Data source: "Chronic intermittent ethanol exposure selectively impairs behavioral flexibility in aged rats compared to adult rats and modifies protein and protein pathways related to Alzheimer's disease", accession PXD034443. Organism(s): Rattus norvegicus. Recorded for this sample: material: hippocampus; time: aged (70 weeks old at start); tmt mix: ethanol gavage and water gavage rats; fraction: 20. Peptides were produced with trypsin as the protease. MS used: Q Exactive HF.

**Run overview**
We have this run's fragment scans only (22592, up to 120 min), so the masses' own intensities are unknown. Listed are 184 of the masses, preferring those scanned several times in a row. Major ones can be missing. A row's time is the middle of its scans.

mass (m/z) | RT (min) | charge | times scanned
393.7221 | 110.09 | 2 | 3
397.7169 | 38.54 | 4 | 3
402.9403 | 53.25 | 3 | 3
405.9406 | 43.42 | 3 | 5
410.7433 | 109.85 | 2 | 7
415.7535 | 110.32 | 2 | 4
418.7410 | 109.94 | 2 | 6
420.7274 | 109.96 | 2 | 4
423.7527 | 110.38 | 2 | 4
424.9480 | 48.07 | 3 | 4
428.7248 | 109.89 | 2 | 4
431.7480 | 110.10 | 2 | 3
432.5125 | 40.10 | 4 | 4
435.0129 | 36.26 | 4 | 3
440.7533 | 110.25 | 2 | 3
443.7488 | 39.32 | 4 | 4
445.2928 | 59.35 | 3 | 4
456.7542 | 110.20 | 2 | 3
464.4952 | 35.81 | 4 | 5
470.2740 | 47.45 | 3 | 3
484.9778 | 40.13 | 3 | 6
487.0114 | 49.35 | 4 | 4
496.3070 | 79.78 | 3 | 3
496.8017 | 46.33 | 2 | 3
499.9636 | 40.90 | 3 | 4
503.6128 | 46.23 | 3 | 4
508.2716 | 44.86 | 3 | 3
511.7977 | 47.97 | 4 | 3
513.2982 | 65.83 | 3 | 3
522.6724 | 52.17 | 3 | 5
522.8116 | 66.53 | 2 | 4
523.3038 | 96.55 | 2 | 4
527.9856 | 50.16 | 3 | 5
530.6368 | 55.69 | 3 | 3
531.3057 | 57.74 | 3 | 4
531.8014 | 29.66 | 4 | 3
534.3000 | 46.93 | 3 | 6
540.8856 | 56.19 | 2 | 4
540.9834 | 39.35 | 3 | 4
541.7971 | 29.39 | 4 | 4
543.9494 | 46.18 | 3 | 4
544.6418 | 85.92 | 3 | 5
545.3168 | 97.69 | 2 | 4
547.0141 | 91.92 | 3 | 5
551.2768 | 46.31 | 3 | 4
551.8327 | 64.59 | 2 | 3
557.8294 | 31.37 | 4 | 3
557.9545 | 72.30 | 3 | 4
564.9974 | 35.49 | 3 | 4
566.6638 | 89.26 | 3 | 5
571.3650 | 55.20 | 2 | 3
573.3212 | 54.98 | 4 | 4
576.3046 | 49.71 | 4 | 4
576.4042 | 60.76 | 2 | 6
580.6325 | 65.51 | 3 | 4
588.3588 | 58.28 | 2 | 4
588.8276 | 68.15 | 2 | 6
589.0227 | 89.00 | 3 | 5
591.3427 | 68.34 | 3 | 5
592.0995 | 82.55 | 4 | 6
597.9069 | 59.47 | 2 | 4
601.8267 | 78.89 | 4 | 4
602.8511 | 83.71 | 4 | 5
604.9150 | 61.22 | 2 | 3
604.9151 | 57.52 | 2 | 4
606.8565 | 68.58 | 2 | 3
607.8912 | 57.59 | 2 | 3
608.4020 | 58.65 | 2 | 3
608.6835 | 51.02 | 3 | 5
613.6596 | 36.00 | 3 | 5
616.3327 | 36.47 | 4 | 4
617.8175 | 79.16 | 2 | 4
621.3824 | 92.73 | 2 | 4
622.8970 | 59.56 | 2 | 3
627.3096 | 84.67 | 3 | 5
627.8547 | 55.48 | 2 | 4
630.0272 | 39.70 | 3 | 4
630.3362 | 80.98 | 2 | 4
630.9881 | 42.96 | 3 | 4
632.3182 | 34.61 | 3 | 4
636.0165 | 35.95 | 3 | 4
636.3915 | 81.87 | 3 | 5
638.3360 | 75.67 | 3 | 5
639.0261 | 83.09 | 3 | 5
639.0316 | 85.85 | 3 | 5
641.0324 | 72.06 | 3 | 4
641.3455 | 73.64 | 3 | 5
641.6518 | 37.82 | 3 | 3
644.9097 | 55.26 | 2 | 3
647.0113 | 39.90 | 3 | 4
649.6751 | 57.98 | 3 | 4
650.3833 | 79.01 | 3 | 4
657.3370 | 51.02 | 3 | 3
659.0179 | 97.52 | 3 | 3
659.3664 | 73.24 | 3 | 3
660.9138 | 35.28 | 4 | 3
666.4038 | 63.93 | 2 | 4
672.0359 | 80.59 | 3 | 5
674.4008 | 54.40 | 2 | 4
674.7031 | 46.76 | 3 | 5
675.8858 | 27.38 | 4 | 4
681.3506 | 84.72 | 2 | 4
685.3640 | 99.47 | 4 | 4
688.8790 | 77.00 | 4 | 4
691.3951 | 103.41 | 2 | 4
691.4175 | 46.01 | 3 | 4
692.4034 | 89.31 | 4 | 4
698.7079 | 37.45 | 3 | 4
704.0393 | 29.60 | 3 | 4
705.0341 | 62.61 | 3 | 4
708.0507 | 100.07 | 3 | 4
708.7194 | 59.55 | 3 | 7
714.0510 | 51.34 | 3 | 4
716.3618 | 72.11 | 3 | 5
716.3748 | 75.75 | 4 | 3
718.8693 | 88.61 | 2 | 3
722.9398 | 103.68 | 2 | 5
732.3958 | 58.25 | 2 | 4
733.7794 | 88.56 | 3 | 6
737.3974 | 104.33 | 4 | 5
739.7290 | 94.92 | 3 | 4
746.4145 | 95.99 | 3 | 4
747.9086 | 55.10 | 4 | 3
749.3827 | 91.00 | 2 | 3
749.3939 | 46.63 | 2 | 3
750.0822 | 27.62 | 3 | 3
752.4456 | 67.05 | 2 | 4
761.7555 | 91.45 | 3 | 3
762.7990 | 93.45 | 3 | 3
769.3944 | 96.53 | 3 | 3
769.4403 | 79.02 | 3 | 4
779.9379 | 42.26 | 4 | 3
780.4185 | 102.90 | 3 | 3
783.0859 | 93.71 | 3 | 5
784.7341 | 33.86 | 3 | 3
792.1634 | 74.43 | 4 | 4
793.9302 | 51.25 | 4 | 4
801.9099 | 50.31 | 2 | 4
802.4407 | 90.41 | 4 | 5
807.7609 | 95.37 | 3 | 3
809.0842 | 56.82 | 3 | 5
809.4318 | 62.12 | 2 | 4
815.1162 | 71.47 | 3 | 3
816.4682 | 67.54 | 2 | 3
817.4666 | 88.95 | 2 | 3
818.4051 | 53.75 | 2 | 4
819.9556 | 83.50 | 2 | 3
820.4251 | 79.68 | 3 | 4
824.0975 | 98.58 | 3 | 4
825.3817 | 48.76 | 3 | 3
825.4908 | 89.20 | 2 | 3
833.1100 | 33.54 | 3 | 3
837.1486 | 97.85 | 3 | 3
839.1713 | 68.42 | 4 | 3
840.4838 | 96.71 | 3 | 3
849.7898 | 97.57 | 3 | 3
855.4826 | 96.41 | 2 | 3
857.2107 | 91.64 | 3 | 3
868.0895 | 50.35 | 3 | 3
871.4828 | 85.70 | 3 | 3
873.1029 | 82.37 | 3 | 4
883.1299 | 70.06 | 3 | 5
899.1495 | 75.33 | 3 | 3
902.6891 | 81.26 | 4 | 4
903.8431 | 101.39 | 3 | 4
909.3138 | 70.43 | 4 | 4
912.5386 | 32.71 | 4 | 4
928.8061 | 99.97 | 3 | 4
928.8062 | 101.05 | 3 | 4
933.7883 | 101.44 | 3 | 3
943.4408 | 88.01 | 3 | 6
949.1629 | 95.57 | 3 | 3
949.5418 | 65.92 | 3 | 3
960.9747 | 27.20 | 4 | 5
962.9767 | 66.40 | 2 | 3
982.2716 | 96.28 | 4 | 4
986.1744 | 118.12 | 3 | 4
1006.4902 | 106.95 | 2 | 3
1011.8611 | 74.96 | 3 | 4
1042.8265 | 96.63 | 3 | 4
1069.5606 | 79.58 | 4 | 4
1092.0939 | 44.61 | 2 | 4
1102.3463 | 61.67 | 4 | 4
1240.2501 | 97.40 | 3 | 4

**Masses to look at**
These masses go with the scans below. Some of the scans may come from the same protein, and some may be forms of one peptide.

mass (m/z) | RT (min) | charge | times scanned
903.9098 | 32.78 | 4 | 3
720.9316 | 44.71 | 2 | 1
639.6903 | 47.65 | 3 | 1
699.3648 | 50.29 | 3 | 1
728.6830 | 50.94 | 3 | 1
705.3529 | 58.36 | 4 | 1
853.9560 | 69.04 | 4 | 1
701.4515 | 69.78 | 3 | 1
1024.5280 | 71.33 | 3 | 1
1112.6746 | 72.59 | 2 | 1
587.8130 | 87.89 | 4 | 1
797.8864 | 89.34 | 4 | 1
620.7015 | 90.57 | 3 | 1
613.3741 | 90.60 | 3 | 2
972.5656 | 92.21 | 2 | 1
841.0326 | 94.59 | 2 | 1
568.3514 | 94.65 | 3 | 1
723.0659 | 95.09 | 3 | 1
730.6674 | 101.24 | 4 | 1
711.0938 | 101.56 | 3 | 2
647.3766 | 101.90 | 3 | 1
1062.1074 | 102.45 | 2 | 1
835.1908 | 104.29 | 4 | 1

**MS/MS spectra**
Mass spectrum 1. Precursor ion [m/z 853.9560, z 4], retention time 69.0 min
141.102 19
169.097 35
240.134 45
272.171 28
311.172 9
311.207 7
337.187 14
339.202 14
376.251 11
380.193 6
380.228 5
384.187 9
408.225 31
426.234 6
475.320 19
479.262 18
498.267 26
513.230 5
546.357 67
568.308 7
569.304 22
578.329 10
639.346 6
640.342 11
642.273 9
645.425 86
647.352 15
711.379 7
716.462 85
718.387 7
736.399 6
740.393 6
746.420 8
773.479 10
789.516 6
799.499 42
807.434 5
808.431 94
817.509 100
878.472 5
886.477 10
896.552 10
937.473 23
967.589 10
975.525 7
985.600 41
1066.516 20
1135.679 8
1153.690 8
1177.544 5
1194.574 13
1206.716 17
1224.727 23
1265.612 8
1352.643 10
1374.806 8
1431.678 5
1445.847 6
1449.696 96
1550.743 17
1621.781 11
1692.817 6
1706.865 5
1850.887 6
Matched peaks: {"272.17": "y2", "498.27": "y4", "569.30": "y5", "640.34": "y6", "711.38": "y7", "808.43": "y8", "937.47": "y9", "1066.52": "y10", "1194.57": "y11", "1265.61": "y12", "1352.64": "y13", "1449.70": "y14", "1550.74": "y15", "1621.78": "y16", "1692.82": "y17", "1850.89": "y19", "376.25": "b1", "475.32": "b2", "546.36": "b3", "645.43": "b4", "716.46": "b5", "817.51": "b6", "985.60": "b8", "1153.69": "b10", "1224.73": "b11", "384.19": "y3-NH3", "1177.54": "y11-NH3", "1431.68": "y14-H2O", "799.50": "b6-H2O", "896.55": "b7-H2O", "967.59": "b8-H2O", "1135.68": "b10-H2O", "1206.72": "b11-H2O", "1374.81": "b13-H2O", "1445.85": "b14-H2O", "789.52": "a6", "141.10": "internal PA-CO", "169.10": "internal PA", "240.13": "internal APA", "311.17": "internal APAA", "337.19": "internal PAPA", "339.20": "internal PAAV", "408.23": "internal PAPAA", "426.23": "internal PAAVS", "479.26": "internal PAAPAA", "513.23": "internal PSAQE", "642.27": "internal PSAQEE"}
Top hit: [TMTpro]-AVAVATPAPAAPAAVSAAATPSAQEEPAAAPEPR, 0.99

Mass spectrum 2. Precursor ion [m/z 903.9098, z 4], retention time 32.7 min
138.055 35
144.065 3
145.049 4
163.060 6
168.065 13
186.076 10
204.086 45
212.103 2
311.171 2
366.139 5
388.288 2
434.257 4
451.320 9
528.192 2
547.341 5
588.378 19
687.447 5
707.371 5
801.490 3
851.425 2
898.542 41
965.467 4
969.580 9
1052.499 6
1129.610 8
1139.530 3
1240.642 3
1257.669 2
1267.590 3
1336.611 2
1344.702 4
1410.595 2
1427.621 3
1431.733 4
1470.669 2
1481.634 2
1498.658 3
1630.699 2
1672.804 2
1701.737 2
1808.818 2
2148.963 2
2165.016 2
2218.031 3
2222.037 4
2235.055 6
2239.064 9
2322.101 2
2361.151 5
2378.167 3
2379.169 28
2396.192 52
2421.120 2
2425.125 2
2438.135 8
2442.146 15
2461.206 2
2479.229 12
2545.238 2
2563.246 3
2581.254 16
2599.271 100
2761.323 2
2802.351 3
Matched peaks: {"451.32": "y1", "588.38": "y2", "687.45": "y3", "801.49": "y4", "898.54": "y5", "969.58": "y6", "1129.61": "y7", "1257.67": "y8", "1344.70": "y9", "1431.73": "y10", "434.26": "b1", "547.34": "b2", "707.37": "b3", "851.43": "b5", "965.47": "b6", "1052.50": "b7", "1139.53": "b8", "1267.59": "b9", "1427.62": "b10", "1498.66": "b11", "1808.82": "b14", "1240.64": "y8-NH3", "1672.80": "y13-NH3", "1410.60": "b10-NH3", "1481.63": "b11-NH3", "1470.67": "a11", "138.06": "HexNAc fragment", "144.07": "HexNAc fragment", "168.07": "HexNAc-2H2O", "186.08": "HexNAc-H2O", "204.09": "HexNAc", "366.14": "HexHexNAc", "528.19": "Hex2HexNAc", "2396.19": "Y0", "2599.27": "Y1", "2802.35": "Y2", "212.10": "internal PN", "311.17": "internal PNV"}
Top hit: [TMTpro]-EIC[Carbamidomethyl]SGN[Glycan:HexNAc2Hex5]SSQC[Carbamidomethyl]APNVHK[TMTpro], 0.90

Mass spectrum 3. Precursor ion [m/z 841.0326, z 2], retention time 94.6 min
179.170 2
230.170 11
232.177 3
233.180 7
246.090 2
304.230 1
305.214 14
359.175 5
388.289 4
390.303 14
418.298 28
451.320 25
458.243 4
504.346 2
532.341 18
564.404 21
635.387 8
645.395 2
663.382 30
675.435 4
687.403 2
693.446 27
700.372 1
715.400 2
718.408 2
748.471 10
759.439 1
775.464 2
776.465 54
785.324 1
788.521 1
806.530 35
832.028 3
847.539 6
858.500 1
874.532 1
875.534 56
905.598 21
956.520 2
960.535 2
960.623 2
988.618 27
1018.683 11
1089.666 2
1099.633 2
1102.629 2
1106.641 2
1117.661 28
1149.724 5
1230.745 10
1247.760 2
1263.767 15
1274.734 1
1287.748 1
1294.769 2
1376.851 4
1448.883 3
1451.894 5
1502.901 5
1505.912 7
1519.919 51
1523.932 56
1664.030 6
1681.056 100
Matched peaks: {"451.32": "y1", "564.40": "y2", "693.45": "y3", "806.53": "y4", "905.60": "y5", "1018.68": "y6", "1149.72": "y7", "1263.77": "y8", "418.30": "b1", "532.34": "b2", "663.38": "b3", "776.47": "b4", "875.53": "b5", "988.62": "b6", "1117.66": "b7", "1230.75": "b8", "675.44": "y3-H2O", "788.52": "y4-H2O", "759.44": "b4-NH3", "858.50": "b5-NH3", "390.30": "a1", "504.35": "a2", "635.39": "a3", "748.47": "a4", "847.54": "a5", "960.62": "a6", "1089.67": "a7", "832.03": "precursor-H2O++", "1681.06": "precursor", "246.09": "internal NM", "359.18": "internal NML", "458.24": "internal NMLV", "305.21": "whole tag"}
Top hit: [TMTpro]-INMLVIELK[TMTpro], 0.99

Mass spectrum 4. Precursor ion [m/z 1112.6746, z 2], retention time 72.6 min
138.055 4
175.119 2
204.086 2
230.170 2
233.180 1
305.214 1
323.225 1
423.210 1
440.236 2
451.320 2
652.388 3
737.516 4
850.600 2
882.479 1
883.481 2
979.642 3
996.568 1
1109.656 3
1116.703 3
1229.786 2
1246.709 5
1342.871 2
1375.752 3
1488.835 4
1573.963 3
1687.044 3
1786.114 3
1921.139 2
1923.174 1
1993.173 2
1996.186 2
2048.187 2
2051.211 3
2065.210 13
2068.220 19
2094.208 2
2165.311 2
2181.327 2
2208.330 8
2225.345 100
Matched peaks: {"175.12": "y1", "440.24": "y3", "652.39": "y5", "882.48": "y7", "737.52": "b1", "850.60": "b2", "979.64": "b3", "1116.70": "b4", "1229.79": "b5", "1342.87": "b6", "423.21": "y3-NH3", "305.21": "whole tag"}
Top hit: [TMTpro]-K[TMTpro]LEHLITELVHQR, 0.90

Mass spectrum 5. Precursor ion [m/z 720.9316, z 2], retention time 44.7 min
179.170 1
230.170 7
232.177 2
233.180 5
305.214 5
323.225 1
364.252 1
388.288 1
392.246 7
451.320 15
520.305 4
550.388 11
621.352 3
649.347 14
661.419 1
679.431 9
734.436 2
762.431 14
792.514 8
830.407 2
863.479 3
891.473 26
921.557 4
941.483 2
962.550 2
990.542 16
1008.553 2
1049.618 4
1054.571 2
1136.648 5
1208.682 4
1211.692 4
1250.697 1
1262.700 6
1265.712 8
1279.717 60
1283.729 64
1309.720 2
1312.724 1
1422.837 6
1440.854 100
Matched peaks: {"451.32": "y1", "550.39": "y2", "679.43": "y3", "792.51": "y4", "921.56": "y5", "1049.62": "y6", "392.25": "b1", "520.31": "b2", "649.35": "b3", "762.43": "b4", "891.47": "b5", "990.54": "b6", "661.42": "y3-H2O", "364.25": "a1", "621.35": "a3", "734.44": "a4", "863.48": "a5", "962.55": "a6", "1440.85": "precursor", "305.21": "whole tag"}
Top hit: [TMTpro]-SQELEVK[TMTpro], 0.99

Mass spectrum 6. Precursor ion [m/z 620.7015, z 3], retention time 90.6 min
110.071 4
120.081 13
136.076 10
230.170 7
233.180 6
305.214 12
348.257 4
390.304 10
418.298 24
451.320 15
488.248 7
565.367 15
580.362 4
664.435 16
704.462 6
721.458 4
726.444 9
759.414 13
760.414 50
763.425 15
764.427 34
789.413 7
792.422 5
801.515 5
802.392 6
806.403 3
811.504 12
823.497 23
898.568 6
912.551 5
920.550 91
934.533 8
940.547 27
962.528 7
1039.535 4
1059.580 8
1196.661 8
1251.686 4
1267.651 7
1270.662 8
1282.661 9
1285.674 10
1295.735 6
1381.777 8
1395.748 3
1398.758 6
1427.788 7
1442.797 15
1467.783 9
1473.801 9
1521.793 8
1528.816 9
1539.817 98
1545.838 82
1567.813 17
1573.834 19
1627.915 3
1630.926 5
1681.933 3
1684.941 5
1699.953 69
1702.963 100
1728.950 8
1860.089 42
Matched peaks: {"451.32": "y1", "704.46": "y4", "801.52": "y5", "898.57": "y6", "1196.66": "y8", "1295.74": "y9", "1442.80": "y10", "418.30": "b1", "565.37": "b2", "664.44": "b3", "811.50": "b4", "962.53": "b5", "1059.58": "b6", "390.30": "a1", "934.53": "a5", "1860.09": "precursor", "120.08": "imm F", "305.21": "whole tag"}
Top hit: [TMTpro]-IFVFEPPPGVK[TMTpro] plus a sodium ion in place of a proton (+21.982 Da), site not determined, 0.90

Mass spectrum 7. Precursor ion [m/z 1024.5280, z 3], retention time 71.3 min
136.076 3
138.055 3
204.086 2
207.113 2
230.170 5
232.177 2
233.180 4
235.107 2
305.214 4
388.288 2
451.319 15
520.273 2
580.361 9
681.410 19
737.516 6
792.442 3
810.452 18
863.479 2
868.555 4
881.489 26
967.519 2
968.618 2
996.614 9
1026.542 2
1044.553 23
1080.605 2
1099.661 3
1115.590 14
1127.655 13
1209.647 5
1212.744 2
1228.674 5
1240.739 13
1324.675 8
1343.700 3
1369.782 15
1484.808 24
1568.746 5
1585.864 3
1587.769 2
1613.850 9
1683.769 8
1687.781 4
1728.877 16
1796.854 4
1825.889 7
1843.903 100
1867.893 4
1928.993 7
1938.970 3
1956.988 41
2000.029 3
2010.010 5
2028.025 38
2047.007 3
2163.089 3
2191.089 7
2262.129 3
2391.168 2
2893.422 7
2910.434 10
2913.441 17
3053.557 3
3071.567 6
Matched peaks: {"451.32": "y1", "580.36": "y2", "681.41": "y3", "810.45": "y4", "881.49": "y5", "1044.55": "y6", "1115.59": "y7", "1228.67": "y8", "1343.70": "y9", "1587.77": "y11", "737.52": "b1", "868.56": "b2", "996.61": "b3", "1127.66": "b4", "1240.74": "b5", "1369.78": "b6", "1484.81": "b7", "1613.85": "b8", "1728.88": "b9", "1843.90": "b10", "1956.99": "b11", "2028.03": "b12", "2191.09": "b13", "2262.13": "b14", "2391.17": "b15", "792.44": "y4-H2O", "863.48": "y5-H2O", "1026.54": "y6-H2O", "1825.89": "b10-H2O", "1938.97": "b11-H2O", "2010.01": "b12-H2O", "968.62": "a3", "1099.66": "a4", "1212.74": "a5", "1585.86": "a8", "1928.99": "a11", "2000.03": "a12", "2163.09": "a13", "3071.57": "precursor", "207.11": "internal AY-CO", "235.11": "internal AY", "136.08": "imm Y", "305.21": "whole tag"}
Top hit: [TMTpro]-K[TMTpro]MQMLEDEDDLAYAETEK[TMTpro], 0.99

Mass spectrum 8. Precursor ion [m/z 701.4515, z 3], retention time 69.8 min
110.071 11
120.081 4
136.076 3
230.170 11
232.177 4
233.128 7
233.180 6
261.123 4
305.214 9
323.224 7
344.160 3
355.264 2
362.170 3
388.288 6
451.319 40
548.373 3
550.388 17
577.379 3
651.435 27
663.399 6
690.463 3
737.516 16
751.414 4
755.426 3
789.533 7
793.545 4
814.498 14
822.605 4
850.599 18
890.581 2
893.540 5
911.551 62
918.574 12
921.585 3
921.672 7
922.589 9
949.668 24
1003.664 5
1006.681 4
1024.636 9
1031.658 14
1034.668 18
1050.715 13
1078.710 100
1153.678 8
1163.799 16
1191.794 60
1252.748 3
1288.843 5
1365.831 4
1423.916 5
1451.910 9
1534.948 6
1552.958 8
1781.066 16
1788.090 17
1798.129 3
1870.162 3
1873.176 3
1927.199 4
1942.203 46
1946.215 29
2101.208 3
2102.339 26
Matched peaks: {"451.32": "y1", "550.39": "y2", "651.44": "y3", "814.50": "y4", "911.55": "y5", "1024.64": "y6", "1153.68": "y7", "1252.75": "y8", "1365.83": "y9", "737.52": "b1", "850.60": "b2", "949.67": "b3", "1078.71": "b4", "1191.79": "b5", "1288.84": "b6", "1451.91": "b7", "1552.96": "b8", "893.54": "y5-H2O", "1534.95": "b8-H2O", "822.61": "a2", "921.67": "a3", "1050.72": "a4", "1163.80": "a5", "1423.92": "a7", "2102.34": "precursor", "233.13": "internal PY-CO", "261.12": "internal PY", "344.16": "internal PYT-H2O", "362.17": "internal PYT", "136.08": "imm Y", "305.21": "whole tag"}
Top hit: [TMTpro]-K[TMTpro]LVELPYTVK[TMTpro], 0.99

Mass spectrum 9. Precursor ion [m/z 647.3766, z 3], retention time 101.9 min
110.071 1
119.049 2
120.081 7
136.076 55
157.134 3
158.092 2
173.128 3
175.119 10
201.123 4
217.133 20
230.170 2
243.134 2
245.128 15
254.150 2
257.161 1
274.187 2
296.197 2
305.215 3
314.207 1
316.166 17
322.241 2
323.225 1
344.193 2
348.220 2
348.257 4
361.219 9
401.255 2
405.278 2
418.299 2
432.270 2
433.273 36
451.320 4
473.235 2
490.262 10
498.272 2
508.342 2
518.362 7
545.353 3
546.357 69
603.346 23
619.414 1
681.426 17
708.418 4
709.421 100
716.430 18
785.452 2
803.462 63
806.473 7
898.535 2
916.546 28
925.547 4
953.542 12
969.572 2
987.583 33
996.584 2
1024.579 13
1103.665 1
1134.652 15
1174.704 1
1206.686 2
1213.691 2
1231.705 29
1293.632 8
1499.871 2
Matched peaks: {"175.12": "y1", "274.19": "y2", "361.22": "y3", "490.26": "y4", "603.35": "y5", "716.43": "y6", "803.46": "y7", "916.55": "y8", "987.58": "y9", "1134.65": "y10", "1231.71": "y11", "433.27": "b1", "546.36": "b2", "709.42": "b3", "806.47": "b4", "953.54": "b5", "1024.58": "b6", "158.09": "y1-NH3", "257.16": "y2-NH3", "344.19": "y3-NH3", "473.24": "y4-NH3", "785.45": "y7-H2O", "898.54": "y8-H2O", "969.57": "y9-H2O", "1213.69": "y11-H2O", "1206.69": "b8-H2O", "405.28": "a1", "518.36": "a2", "681.43": "a3", "925.55": "a5", "996.58": "a6", "173.13": "internal IS-CO", "201.12": "internal IS", "217.13": "internal PF-CO", "243.13": "internal IE", "245.13": "internal PF", "296.20": "internal ISL-H2O", "314.21": "internal ISL", "316.17": "internal PFA", "120.08": "imm F", "136.08": "imm Y", "305.22": "whole tag"}
Top hit: [TMTpro]-QLYPFAISLIESVR, 0.99

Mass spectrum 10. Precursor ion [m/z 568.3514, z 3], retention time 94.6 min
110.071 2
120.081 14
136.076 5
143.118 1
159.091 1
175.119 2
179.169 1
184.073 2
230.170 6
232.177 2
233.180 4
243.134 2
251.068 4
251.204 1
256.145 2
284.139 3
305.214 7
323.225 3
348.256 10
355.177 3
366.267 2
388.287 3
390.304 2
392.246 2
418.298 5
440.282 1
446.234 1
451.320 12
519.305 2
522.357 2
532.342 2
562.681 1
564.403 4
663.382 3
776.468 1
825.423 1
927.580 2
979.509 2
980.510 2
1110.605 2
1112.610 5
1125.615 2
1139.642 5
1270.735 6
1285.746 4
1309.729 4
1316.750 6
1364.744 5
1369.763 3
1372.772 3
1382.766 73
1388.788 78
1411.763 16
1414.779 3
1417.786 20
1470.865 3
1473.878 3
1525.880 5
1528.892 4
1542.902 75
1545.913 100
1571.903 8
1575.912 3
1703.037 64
Matched peaks: {"451.32": "y1", "564.40": "y2", "927.58": "y5", "1285.75": "y8", "418.30": "b1", "532.34": "b2", "663.38": "b3", "776.47": "b4", "1139.64": "b7", "390.30": "a1", "562.68": "precursor-NH3+++", "1703.04": "precursor", "305.21": "whole tag"}
Top hit: [TMTpro]-INMLVIELK[TMTpro], carrying a sodium ion in place of a proton (+21.982 Da) at an undetermined site, 0.40 / none of these, 0.60

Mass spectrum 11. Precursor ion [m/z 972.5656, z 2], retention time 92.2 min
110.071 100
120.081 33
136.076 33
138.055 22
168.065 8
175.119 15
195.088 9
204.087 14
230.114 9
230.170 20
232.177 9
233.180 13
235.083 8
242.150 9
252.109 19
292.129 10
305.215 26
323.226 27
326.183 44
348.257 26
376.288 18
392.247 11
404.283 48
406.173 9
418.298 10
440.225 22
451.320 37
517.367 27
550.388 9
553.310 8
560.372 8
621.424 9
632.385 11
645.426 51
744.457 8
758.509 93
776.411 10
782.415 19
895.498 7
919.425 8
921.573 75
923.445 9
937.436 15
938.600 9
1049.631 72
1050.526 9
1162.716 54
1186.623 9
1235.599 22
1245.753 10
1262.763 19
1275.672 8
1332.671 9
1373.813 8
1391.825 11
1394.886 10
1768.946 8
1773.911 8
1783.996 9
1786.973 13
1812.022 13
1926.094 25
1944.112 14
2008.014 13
Matched peaks: {"326.18": "y3", "440.23": "y4", "553.31": "y5", "782.42": "y7", "895.50": "y8", "1186.62": "y10", "404.28": "b1", "517.37": "b2", "645.43": "b3", "758.51": "b4", "921.57": "b5", "1049.63": "b6", "1162.72": "b7", "1391.83": "b9", "1245.75": "b8-H2O", "1373.81": "b9-H2O", "376.29": "a1", "1944.11": "precursor", "195.09": "internal HG", "230.11": "internal TQ", "242.15": "internal LQ", "252.11": "internal NH", "292.13": "internal YQ", "110.07": "imm H", "136.08": "imm Y", "305.22": "whole tag"}
Top hit: [TMTpro]-VLQLYQITQINHGL, 0.99

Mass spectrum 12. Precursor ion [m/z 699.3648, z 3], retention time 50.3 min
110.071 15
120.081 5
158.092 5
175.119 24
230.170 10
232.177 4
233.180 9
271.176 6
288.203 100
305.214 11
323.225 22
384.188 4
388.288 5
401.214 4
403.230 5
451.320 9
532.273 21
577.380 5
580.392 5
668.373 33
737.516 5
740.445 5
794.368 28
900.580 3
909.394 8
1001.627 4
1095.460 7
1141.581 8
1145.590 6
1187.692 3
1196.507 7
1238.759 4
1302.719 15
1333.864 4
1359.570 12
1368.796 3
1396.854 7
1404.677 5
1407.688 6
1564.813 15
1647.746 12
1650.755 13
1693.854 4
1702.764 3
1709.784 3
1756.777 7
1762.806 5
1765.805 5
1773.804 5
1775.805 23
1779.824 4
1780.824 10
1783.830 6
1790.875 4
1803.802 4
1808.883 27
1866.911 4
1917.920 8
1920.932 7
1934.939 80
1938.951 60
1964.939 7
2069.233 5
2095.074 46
Matched peaks: {"175.12": "y1", "288.20": "y2", "403.23": "y3", "532.27": "y4", "794.37": "y6", "909.39": "y7", "1095.46": "y9", "1196.51": "y10", "1359.57": "y11", "737.52": "b1", "900.58": "b2", "1001.63": "b3", "1187.69": "b5", "1302.72": "b6", "1564.81": "b8", "1693.85": "b9", "1808.88": "b10", "158.09": "y1-NH3", "271.18": "y2-NH3", "1790.88": "b10-H2O", "120.08": "imm F", "305.21": "whole tag"}
Top hit: [TMTpro]-K[TMTpro]YTGEDFDEDLR, 0.99

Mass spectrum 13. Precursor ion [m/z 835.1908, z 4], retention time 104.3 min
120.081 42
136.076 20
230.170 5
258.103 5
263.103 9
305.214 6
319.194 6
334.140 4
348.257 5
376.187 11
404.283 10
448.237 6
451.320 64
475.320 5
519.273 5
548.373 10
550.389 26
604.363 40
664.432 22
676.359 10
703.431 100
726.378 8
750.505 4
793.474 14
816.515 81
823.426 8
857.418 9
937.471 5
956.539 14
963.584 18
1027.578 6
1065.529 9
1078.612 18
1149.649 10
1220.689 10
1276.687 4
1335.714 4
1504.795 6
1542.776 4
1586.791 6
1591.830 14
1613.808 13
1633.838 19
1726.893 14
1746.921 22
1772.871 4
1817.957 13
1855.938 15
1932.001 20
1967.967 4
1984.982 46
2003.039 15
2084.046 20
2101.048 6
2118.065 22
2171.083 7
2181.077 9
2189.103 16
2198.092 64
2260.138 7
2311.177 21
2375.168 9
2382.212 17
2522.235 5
Matched peaks: {"451.32": "y1", "550.39": "y2", "664.43": "y3", "793.47": "y4", "956.54": "y5", "1027.58": "y6", "1633.84": "y11", "1746.92": "y12", "1817.96": "y13", "1932.00": "y14", "2003.04": "y15", "2118.07": "y16", "2189.10": "y17", "2260.14": "y18", "2375.17": "y19", "2522.24": "y20", "404.28": "b1", "475.32": "b2", "604.36": "b3", "703.43": "b4", "816.52": "b5", "963.58": "b6", "1078.61": "b7", "1149.65": "b8", "1220.69": "b9", "1335.71": "b10", "1591.83": "b13", "1855.94": "b15", "1984.98": "b16", "2084.05": "b17", "2198.09": "b18", "2311.18": "b19", "2382.21": "b20", "2101.05": "y16-NH3", "2171.08": "y17-H2O", "1967.97": "b16-NH3", "2181.08": "b18-NH3", "263.10": "internal FD", "334.14": "internal FDA", "376.19": "internal LFD", "120.08": "imm F", "136.08": "imm Y", "305.21": "whole tag"}
Top hit: [TMTpro]-VAEVLFDAADANAIEEVNLAYENVK[TMTpro] with a sodium ion in place of a proton (+21.982 Da) (unlocalised), 0.90

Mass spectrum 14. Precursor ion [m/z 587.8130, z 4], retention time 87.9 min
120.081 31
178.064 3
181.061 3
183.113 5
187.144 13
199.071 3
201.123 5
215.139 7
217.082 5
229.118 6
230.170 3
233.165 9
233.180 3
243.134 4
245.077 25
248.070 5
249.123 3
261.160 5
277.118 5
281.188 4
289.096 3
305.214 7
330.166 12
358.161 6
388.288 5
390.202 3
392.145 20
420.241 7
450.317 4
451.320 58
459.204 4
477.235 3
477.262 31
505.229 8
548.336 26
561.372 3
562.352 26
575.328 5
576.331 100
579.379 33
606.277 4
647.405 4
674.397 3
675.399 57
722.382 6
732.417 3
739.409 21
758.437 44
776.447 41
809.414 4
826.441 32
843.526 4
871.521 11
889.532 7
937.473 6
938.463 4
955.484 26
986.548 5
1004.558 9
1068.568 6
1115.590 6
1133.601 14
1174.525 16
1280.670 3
Matched peaks: {"451.32": "y1", "579.38": "y2", "739.41": "y3", "826.44": "y4", "955.48": "y5", "1068.57": "y6", "420.24": "b1", "477.26": "b2", "576.33": "b3", "675.40": "b4", "776.45": "b5", "889.53": "b6", "1004.56": "b7", "1133.60": "b8", "1280.67": "b9", "561.37": "y2-H2O", "562.35": "y2-NH3", "722.38": "y3-NH3", "809.41": "y4-NH3", "937.47": "y5-H2O", "938.46": "y5-NH3", "758.44": "b5-H2O", "871.52": "b6-H2O", "986.55": "b7-H2O", "1115.59": "b8-H2O", "548.34": "a3", "647.41": "a4", "183.11": "internal VT-H2O", "187.14": "internal TI-CO", "199.07": "internal ES-H2O", "201.12": "internal VT", "215.14": "internal TI", "217.08": "internal ES", "229.12": "internal ID", "233.17": "internal FI-CO", "243.13": "internal IE", "245.08": "internal DE", "248.07": "internal SC[Carbamidomethyl]", "249.12": "internal EF-CO", "261.16": "internal FI", "277.12": "internal EF", "289.10": "internal C[Carbamidomethyl]Q", "330.17": "internal TID", "358.16": "internal IDE", "390.20": "internal EFI", "392.15": "internal DEF", "477.24": "internal FIES", "505.23": "internal IDEF", "120.08": "imm F", "305.21": "whole tag"}
Top hit: [TMTpro]-DGVVTIDEFIESC[Carbamidomethyl]QK[TMTpro], 0.99

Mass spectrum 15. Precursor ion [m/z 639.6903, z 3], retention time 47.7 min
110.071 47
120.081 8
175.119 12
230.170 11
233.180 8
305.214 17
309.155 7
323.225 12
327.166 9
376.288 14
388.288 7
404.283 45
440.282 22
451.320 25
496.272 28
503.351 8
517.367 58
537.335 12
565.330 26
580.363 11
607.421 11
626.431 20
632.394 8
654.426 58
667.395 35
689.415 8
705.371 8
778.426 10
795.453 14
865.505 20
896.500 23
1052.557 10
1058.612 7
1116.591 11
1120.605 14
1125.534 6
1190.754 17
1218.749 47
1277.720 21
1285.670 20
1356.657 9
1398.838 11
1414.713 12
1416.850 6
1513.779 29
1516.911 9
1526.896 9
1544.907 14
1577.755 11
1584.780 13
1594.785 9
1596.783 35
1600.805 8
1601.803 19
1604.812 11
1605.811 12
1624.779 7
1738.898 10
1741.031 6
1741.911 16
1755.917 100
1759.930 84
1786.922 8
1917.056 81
Matched peaks: {"175.12": "y1", "607.42": "y2", "865.51": "y4", "1285.67": "y8", "1414.71": "y9", "1513.78": "y10", "404.28": "b1", "503.35": "b2", "632.39": "b3", "689.42": "b4", "1052.56": "b7", "376.29": "a1", "1917.06": "precursor", "120.08": "imm F", "305.21": "whole tag"}
Top hit: [TMTpro]-VVEGFTDEEK[TMTpro]R, 0.99

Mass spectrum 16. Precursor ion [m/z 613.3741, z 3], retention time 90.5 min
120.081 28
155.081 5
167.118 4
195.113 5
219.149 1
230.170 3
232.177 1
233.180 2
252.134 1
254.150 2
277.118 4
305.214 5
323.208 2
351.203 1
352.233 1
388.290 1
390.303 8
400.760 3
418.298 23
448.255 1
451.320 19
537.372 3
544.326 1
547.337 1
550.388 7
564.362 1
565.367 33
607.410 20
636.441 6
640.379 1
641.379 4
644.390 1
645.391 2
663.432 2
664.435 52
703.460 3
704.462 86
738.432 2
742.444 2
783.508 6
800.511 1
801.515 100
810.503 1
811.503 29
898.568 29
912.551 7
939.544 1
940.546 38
Against scan 6, this peptide measures about 21.98 Da lighter. Recurring here: that scan's b1, b2, b3, b4, y1, y4, y5 and y6. Shifted by that mass: that scan's b5 to 940.55.
Matched peaks: {"451.32": "y1", "550.39": "y2", "607.41": "y3", "704.46": "y4", "801.52": "y5", "898.57": "y6", "418.30": "b1", "565.37": "b2", "664.44": "b3", "811.50": "b4", "940.55": "b5", "390.30": "a1", "537.37": "a2", "636.44": "a3", "783.51": "a4", "912.55": "a5", "155.08": "internal PG", "167.12": "internal PP-CO", "195.11": "internal PP", "252.13": "internal PPG", "254.15": "internal PGV", "277.12": "internal FE", "351.20": "internal PPGV", "448.26": "internal PPPGV", "120.08": "imm F", "305.21": "whole tag"}
Top hit: [TMTpro]-IFVFEPPPGVK[TMTpro], 0.99

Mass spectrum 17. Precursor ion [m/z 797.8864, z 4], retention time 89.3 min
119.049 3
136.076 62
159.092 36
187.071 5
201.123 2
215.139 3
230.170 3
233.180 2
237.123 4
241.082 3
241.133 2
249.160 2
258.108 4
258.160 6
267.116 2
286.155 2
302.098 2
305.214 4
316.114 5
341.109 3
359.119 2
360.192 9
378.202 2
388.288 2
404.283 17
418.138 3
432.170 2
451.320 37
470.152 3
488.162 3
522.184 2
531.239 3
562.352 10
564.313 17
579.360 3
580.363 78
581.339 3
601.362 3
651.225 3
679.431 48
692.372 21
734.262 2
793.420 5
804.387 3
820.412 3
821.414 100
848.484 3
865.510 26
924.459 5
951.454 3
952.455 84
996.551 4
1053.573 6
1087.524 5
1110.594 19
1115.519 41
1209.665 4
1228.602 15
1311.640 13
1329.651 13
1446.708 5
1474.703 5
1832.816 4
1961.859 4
Matched peaks: {"451.32": "y1", "580.36": "y2", "679.43": "y3", "865.51": "y4", "996.55": "y5", "1053.57": "y6", "1110.59": "y7", "1209.67": "y8", "404.28": "b1", "564.31": "b2", "692.37": "b3", "821.41": "b4", "952.46": "b5", "1115.52": "b6", "1228.60": "b7", "1329.65": "b8", "562.35": "y2-H2O", "848.48": "y4-NH3", "804.39": "b4-NH3", "1311.64": "b8-H2O", "1474.70": "b9-H2O", "1832.82": "b13-H2O", "1961.86": "b14-H2O", "793.42": "a4", "924.46": "a5", "1087.52": "a6", "187.07": "internal GE", "215.14": "internal LT", "258.11": "internal QE", "258.16": "internal WV-CO", "286.16": "internal WV", "302.10": "internal DGE", "316.11": "internal GEE", "359.12": "internal GDGE", "360.19": "internal YLT-H2O", "378.20": "internal YLT", "418.14": "internal C[Carbamidomethyl]QE", "432.17": "internal GGMW", "136.08": "imm Y", "159.09": "imm W", "305.21": "whole tag"}
Top hit: [TMTpro]-VC[Carbamidomethyl]QEMYLTYGDGEEVGGMWVEK[TMTpro], 0.99

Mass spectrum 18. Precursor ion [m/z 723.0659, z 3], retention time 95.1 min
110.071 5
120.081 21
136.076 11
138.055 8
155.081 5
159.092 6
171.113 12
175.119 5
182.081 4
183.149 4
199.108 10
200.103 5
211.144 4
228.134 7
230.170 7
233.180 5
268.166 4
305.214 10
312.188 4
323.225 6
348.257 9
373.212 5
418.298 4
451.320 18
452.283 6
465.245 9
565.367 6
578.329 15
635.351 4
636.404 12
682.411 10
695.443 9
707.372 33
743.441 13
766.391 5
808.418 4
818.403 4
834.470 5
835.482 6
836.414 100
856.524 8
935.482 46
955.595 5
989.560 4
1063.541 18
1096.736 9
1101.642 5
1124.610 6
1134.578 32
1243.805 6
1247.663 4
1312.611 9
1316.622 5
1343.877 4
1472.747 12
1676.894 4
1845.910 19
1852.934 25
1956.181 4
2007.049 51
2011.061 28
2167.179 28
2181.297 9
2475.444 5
Matched peaks: none made
Top hit: not identified

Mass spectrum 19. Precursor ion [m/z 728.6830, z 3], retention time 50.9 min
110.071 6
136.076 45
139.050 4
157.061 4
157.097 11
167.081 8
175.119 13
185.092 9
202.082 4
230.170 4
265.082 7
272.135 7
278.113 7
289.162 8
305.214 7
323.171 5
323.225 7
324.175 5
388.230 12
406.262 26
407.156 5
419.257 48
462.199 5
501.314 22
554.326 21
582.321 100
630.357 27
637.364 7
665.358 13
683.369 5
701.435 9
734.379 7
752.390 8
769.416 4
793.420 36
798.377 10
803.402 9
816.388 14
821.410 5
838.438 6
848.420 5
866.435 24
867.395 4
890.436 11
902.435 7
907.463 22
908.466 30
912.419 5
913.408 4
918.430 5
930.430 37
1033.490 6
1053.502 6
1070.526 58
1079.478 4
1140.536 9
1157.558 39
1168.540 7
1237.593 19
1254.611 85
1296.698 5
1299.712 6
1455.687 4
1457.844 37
Matched peaks: {"175.12": "y1", "289.16": "y2", "388.23": "y3", "501.31": "y4", "630.36": "y5", "793.42": "y6", "907.46": "y7", "1070.53": "y8", "1157.56": "y9", "1254.61": "y10", "1455.69": "y12", "419.26": "b1", "582.32": "b2", "816.39": "b4", "930.43": "b5", "272.14": "y2-NH3", "890.44": "y7-NH3", "1053.50": "y8-NH3", "1140.54": "y9-NH3", "1237.59": "y10-NH3", "665.36": "b3-CH4SO", "752.39": "b4-CH4SO", "798.38": "b4-H2O", "866.44": "b5-CH4SO", "912.42": "b5-H2O", "913.41": "b5-NH3", "554.33": "a2", "902.44": "a5", "157.10": "internal PS-CO", "167.08": "internal PS-H2O", "185.09": "internal PS", "202.08": "internal SN", "278.11": "internal YN", "407.16": "internal NYE", "462.20": "internal NPSY", "136.08": "imm Y", "305.21": "whole tag"}
Top hit: [TMTpro]-NYM[Oxidation]SNPSYNYEIVNR, 0.99

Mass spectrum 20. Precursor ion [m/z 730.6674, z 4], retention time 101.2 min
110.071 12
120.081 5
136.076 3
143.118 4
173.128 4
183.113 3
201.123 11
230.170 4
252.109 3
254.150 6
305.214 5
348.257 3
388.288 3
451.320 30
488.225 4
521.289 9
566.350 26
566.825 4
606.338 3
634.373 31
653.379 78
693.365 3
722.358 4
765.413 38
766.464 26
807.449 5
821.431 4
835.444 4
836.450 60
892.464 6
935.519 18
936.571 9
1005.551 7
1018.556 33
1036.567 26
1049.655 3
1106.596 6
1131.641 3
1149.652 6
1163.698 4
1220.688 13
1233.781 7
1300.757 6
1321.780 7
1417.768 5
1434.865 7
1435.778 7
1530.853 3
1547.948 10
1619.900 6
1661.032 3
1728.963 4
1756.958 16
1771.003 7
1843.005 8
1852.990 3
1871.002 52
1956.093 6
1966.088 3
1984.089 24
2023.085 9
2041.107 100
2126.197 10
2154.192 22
Matched peaks: {"451.32": "y1", "566.35": "y2", "653.38": "y3", "766.46": "y4", "936.57": "y6", "1049.66": "y7", "1163.70": "y8", "1300.76": "y9", "1771.00": "y14", "521.29": "b2", "634.37": "b3", "765.41": "b4", "836.45": "b5", "935.52": "b6", "1036.57": "b7", "1149.65": "b8", "1220.69": "b9", "1435.78": "b11", "1619.90": "b13", "1756.96": "b14", "1871.00": "b15", "1984.09": "b16", "2041.11": "b17", "2154.19": "b18", "1018.56": "b7-H2O", "1131.64": "b8-H2O", "1417.77": "b11-H2O", "1530.85": "b12-H2O", "1852.99": "b15-H2O", "1966.09": "b16-H2O", "2023.09": "b17-H2O", "1728.96": "a14", "1843.01": "a15", "1956.09": "a16", "2126.20": "a18", "173.13": "internal VT-CO", "183.11": "internal VT-H2O", "201.12": "internal VT", "252.11": "internal HN", "110.07": "imm H", "305.21": "whole tag"}
Top hit: [TMTpro]-TDLMAVTLAQSLAHNIGIISDK[TMTpro], 0.99

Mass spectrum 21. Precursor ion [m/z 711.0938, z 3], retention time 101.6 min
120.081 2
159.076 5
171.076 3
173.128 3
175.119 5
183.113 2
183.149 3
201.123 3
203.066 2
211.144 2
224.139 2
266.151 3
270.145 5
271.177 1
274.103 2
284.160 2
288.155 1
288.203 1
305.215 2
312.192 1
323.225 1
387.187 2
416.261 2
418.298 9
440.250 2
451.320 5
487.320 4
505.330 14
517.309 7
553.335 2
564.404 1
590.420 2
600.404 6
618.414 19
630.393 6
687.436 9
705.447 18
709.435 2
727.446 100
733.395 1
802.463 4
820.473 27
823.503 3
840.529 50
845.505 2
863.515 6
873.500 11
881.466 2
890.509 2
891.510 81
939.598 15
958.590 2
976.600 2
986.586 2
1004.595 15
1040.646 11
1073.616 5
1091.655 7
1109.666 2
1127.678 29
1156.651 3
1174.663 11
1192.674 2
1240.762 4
Matched peaks: {"175.12": "y1", "288.20": "y2", "416.26": "y3", "517.31": "y4", "630.39": "y5", "727.45": "y6", "840.53": "y7", "939.60": "y8", "1040.65": "y9", "1127.68": "y10", "1240.76": "y11", "418.30": "b1", "505.33": "b2", "618.41": "b3", "705.45": "b4", "820.47": "b5", "891.51": "b6", "1004.60": "b7", "1192.67": "b9", "271.18": "y2-NH3", "709.44": "y6-H2O", "823.50": "y7-NH3", "1109.67": "y10-H2O", "487.32": "b2-H2O", "600.40": "b3-H2O", "687.44": "b4-H2O", "802.46": "b5-H2O", "873.50": "b6-H2O", "986.59": "b7-H2O", "1073.62": "b8-H2O", "1174.66": "b9-H2O", "590.42": "a3", "863.52": "a6", "976.60": "a7", "173.13": "internal SL-CO", "183.11": "internal SL-H2O", "183.15": "internal LP-CO", "201.12": "internal SL", "203.07": "internal SN[Deamidated]", "211.14": "internal LP", "270.15": "internal SLS-H2O", "274.10": "internal SN[Deamidated]A", "288.16": "internal SLS", "312.19": "internal PLT", "387.19": "internal LSN[Deamidated]A", "440.25": "internal PLTQ", "553.34": "internal PLTQL", "305.22": "whole tag"}
Top hit: [TMTpro]-LSLSN[Deamidated]AISTVLPLTQLR, 0.99

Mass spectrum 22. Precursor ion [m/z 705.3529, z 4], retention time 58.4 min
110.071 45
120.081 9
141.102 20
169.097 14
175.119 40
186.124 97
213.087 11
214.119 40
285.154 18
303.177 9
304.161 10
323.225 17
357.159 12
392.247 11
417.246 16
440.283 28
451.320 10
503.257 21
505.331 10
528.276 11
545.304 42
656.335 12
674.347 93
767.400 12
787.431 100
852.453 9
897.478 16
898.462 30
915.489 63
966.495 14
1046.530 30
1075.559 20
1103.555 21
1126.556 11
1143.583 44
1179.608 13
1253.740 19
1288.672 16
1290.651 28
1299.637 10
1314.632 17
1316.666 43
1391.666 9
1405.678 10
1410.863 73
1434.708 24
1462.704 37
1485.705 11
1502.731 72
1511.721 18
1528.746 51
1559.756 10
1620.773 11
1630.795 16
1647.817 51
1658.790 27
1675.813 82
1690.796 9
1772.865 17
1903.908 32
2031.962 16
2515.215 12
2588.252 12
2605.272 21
Matched peaks: {"175.12": "y1", "304.16": "y2", "417.25": "y3", "545.30": "y4", "674.35": "y5", "787.43": "y6", "915.49": "y7", "1046.53": "y8", "1143.58": "y9", "1290.65": "y10", "1405.68": "y11", "1502.73": "y12", "1179.61": "b8", "1316.67": "b9", "1528.75": "b11", "1675.81": "b12", "1772.87": "b13", "1903.91": "b14", "2031.96": "b15", "2515.22": "b19", "528.28": "y4-NH3", "656.34": "y5-H2O", "897.48": "y7-H2O", "898.46": "y7-NH3", "1126.56": "y9-NH3", "1485.71": "y12-NH3", "1299.64": "b9-NH3", "1511.72": "b11-NH3", "1658.79": "b12-NH3", "1288.67": "a9", "1647.82": "a12", "213.09": "internal PD", "357.16": "internal PMQ", "110.07": "imm H", "120.08": "imm F"}
Top hit: [TMTpro]-NVAQYNANHPDFPMQIEQLER, 0.99

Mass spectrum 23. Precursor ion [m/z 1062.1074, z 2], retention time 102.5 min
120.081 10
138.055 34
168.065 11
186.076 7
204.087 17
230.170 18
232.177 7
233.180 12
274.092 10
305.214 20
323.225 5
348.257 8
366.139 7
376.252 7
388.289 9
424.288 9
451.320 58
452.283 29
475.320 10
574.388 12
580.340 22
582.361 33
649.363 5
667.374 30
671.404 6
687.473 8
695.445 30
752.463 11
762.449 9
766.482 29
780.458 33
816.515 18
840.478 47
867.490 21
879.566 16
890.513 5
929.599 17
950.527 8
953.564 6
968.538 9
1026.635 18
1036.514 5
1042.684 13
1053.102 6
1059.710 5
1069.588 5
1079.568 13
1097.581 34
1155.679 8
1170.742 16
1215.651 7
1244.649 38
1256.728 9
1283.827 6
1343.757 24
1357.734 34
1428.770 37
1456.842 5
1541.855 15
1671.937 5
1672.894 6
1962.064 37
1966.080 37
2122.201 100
Matched peaks: {"451.32": "y1", "582.36": "y2", "695.45": "y3", "766.48": "y4", "879.57": "y5", "1026.64": "y6", "1155.68": "y7", "1256.73": "y8", "1343.76": "y9", "1456.84": "y10", "1671.94": "y12", "452.28": "b1", "580.34": "b2", "667.37": "b3", "780.46": "b4", "867.49": "b5", "968.54": "b6", "1097.58": "b7", "1244.65": "b8", "1357.73": "b9", "1428.77": "b10", "1541.86": "b11", "1672.89": "b12", "649.36": "b3-H2O", "762.45": "b4-H2O", "950.53": "b6-H2O", "1079.57": "b7-H2O", "424.29": "a1", "752.46": "a4", "1069.59": "a7", "1053.10": "precursor-H2O++", "120.08": "imm F", "305.21": "whole tag"}
Top hit: [TMTpro]-FQSISTEFLALMK[TMTpro], 0.99

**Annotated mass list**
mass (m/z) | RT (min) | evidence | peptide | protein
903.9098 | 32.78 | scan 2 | [TMTpro]-EIC[Carbamidomethyl]SGN[Glycan:HexNAc2Hex5]SSQC[Carbamidomethyl]APNVHK[TMTpro] | Adam22
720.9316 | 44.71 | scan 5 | [TMTpro]-SQELEVK[TMTpro] | Dync1h1
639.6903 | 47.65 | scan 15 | [TMTpro]-VVEGFTDEEK[TMTpro]R | Ube3c
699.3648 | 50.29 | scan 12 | [TMTpro]-K[TMTpro]YTGEDFDEDLR | Dync1h1
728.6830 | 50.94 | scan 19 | [TMTpro]-NYM[Oxidation]SNPSYNYEIVNR | Dync1h1
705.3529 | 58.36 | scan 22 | [TMTpro]-NVAQYNANHPDFPMQIEQLER | Dync1h1
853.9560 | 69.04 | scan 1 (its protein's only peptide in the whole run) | [TMTpro]-AVAVATPAPAAPAAVSAAATPSAQEEPAAAPEPR | Srrm1 (rests on one peptide)
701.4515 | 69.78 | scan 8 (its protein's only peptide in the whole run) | [TMTpro]-K[TMTpro]LVELPYTVK[TMTpro] | Osgep (rests on one peptide)
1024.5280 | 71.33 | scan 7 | [TMTpro]-K[TMTpro]MQMLEDEDDLAYAETEK[TMTpro] | Dync1h1
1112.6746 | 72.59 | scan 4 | [TMTpro]-K[TMTpro]LEHLITELVHQR | Dync1h1
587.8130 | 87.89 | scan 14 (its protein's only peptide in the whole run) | [TMTpro]-DGVVTIDEFIESC[Carbamidomethyl]QK[TMTpro] | Kcnip4 (rests on one peptide)
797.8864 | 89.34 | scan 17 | [TMTpro]-VC[Carbamidomethyl]QEMYLTYGDGEEVGGMWVEK[TMTpro] | a variant or close relative of Dync1h1
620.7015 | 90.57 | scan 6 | [TMTpro]-IFVFEPPPGVK[TMTpro] + a sodium ion in place of a proton (+21.982 Da) (site open) | Dync1h1
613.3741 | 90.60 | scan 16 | [TMTpro]-IFVFEPPPGVK[TMTpro] | Dync1h1
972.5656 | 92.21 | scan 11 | [TMTpro]-VLQLYQITQINHGL | Dync1h1
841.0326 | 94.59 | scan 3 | [TMTpro]-INMLVIELK[TMTpro] | Dync1h1
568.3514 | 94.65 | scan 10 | [TMTpro]-INMLVIELK[TMTpro] with a sodium ion in place of a proton (+21.982 Da); the site is not settled (only a guess) | Dync1h1, if the peptide is right
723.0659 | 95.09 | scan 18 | unlabelled | -
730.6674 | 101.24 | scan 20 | [TMTpro]-TDLMAVTLAQSLAHNIGIISDK[TMTpro] | Adam22
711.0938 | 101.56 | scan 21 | [TMTpro]-LSLSN[Deamidated]AISTVLPLTQLR | Dync1h1
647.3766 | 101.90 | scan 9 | [TMTpro]-QLYPFAISLIESVR | Dync1h1
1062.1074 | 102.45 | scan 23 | [TMTpro]-FQSISTEFLALMK[TMTpro] | Dync1h1
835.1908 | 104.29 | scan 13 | [TMTpro]-VAEVLFDAADANAIEEVNLAYENVK[TMTpro] with a sodium ion in place of a proton (+21.982 Da); the site is not settled | Dync1h1

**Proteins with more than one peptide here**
- Scans 2 and 20: 2 peptides of ADAM metallopeptidase domain 22 (Adam22, A0A8I5Y6E8). These scans cover residues 360-381 and 511-526 of its 967 residues.
- Scans 3, 4, 5, 6, 7, 9, 11, 12, 13, 16, 17, 19, 21, 22 and 23: 14 peptides of Cytoplasmic dynein 1 heavy chain 1 (Dync1h1, P38650) or of its close relatives. Scan 10 may belong here too.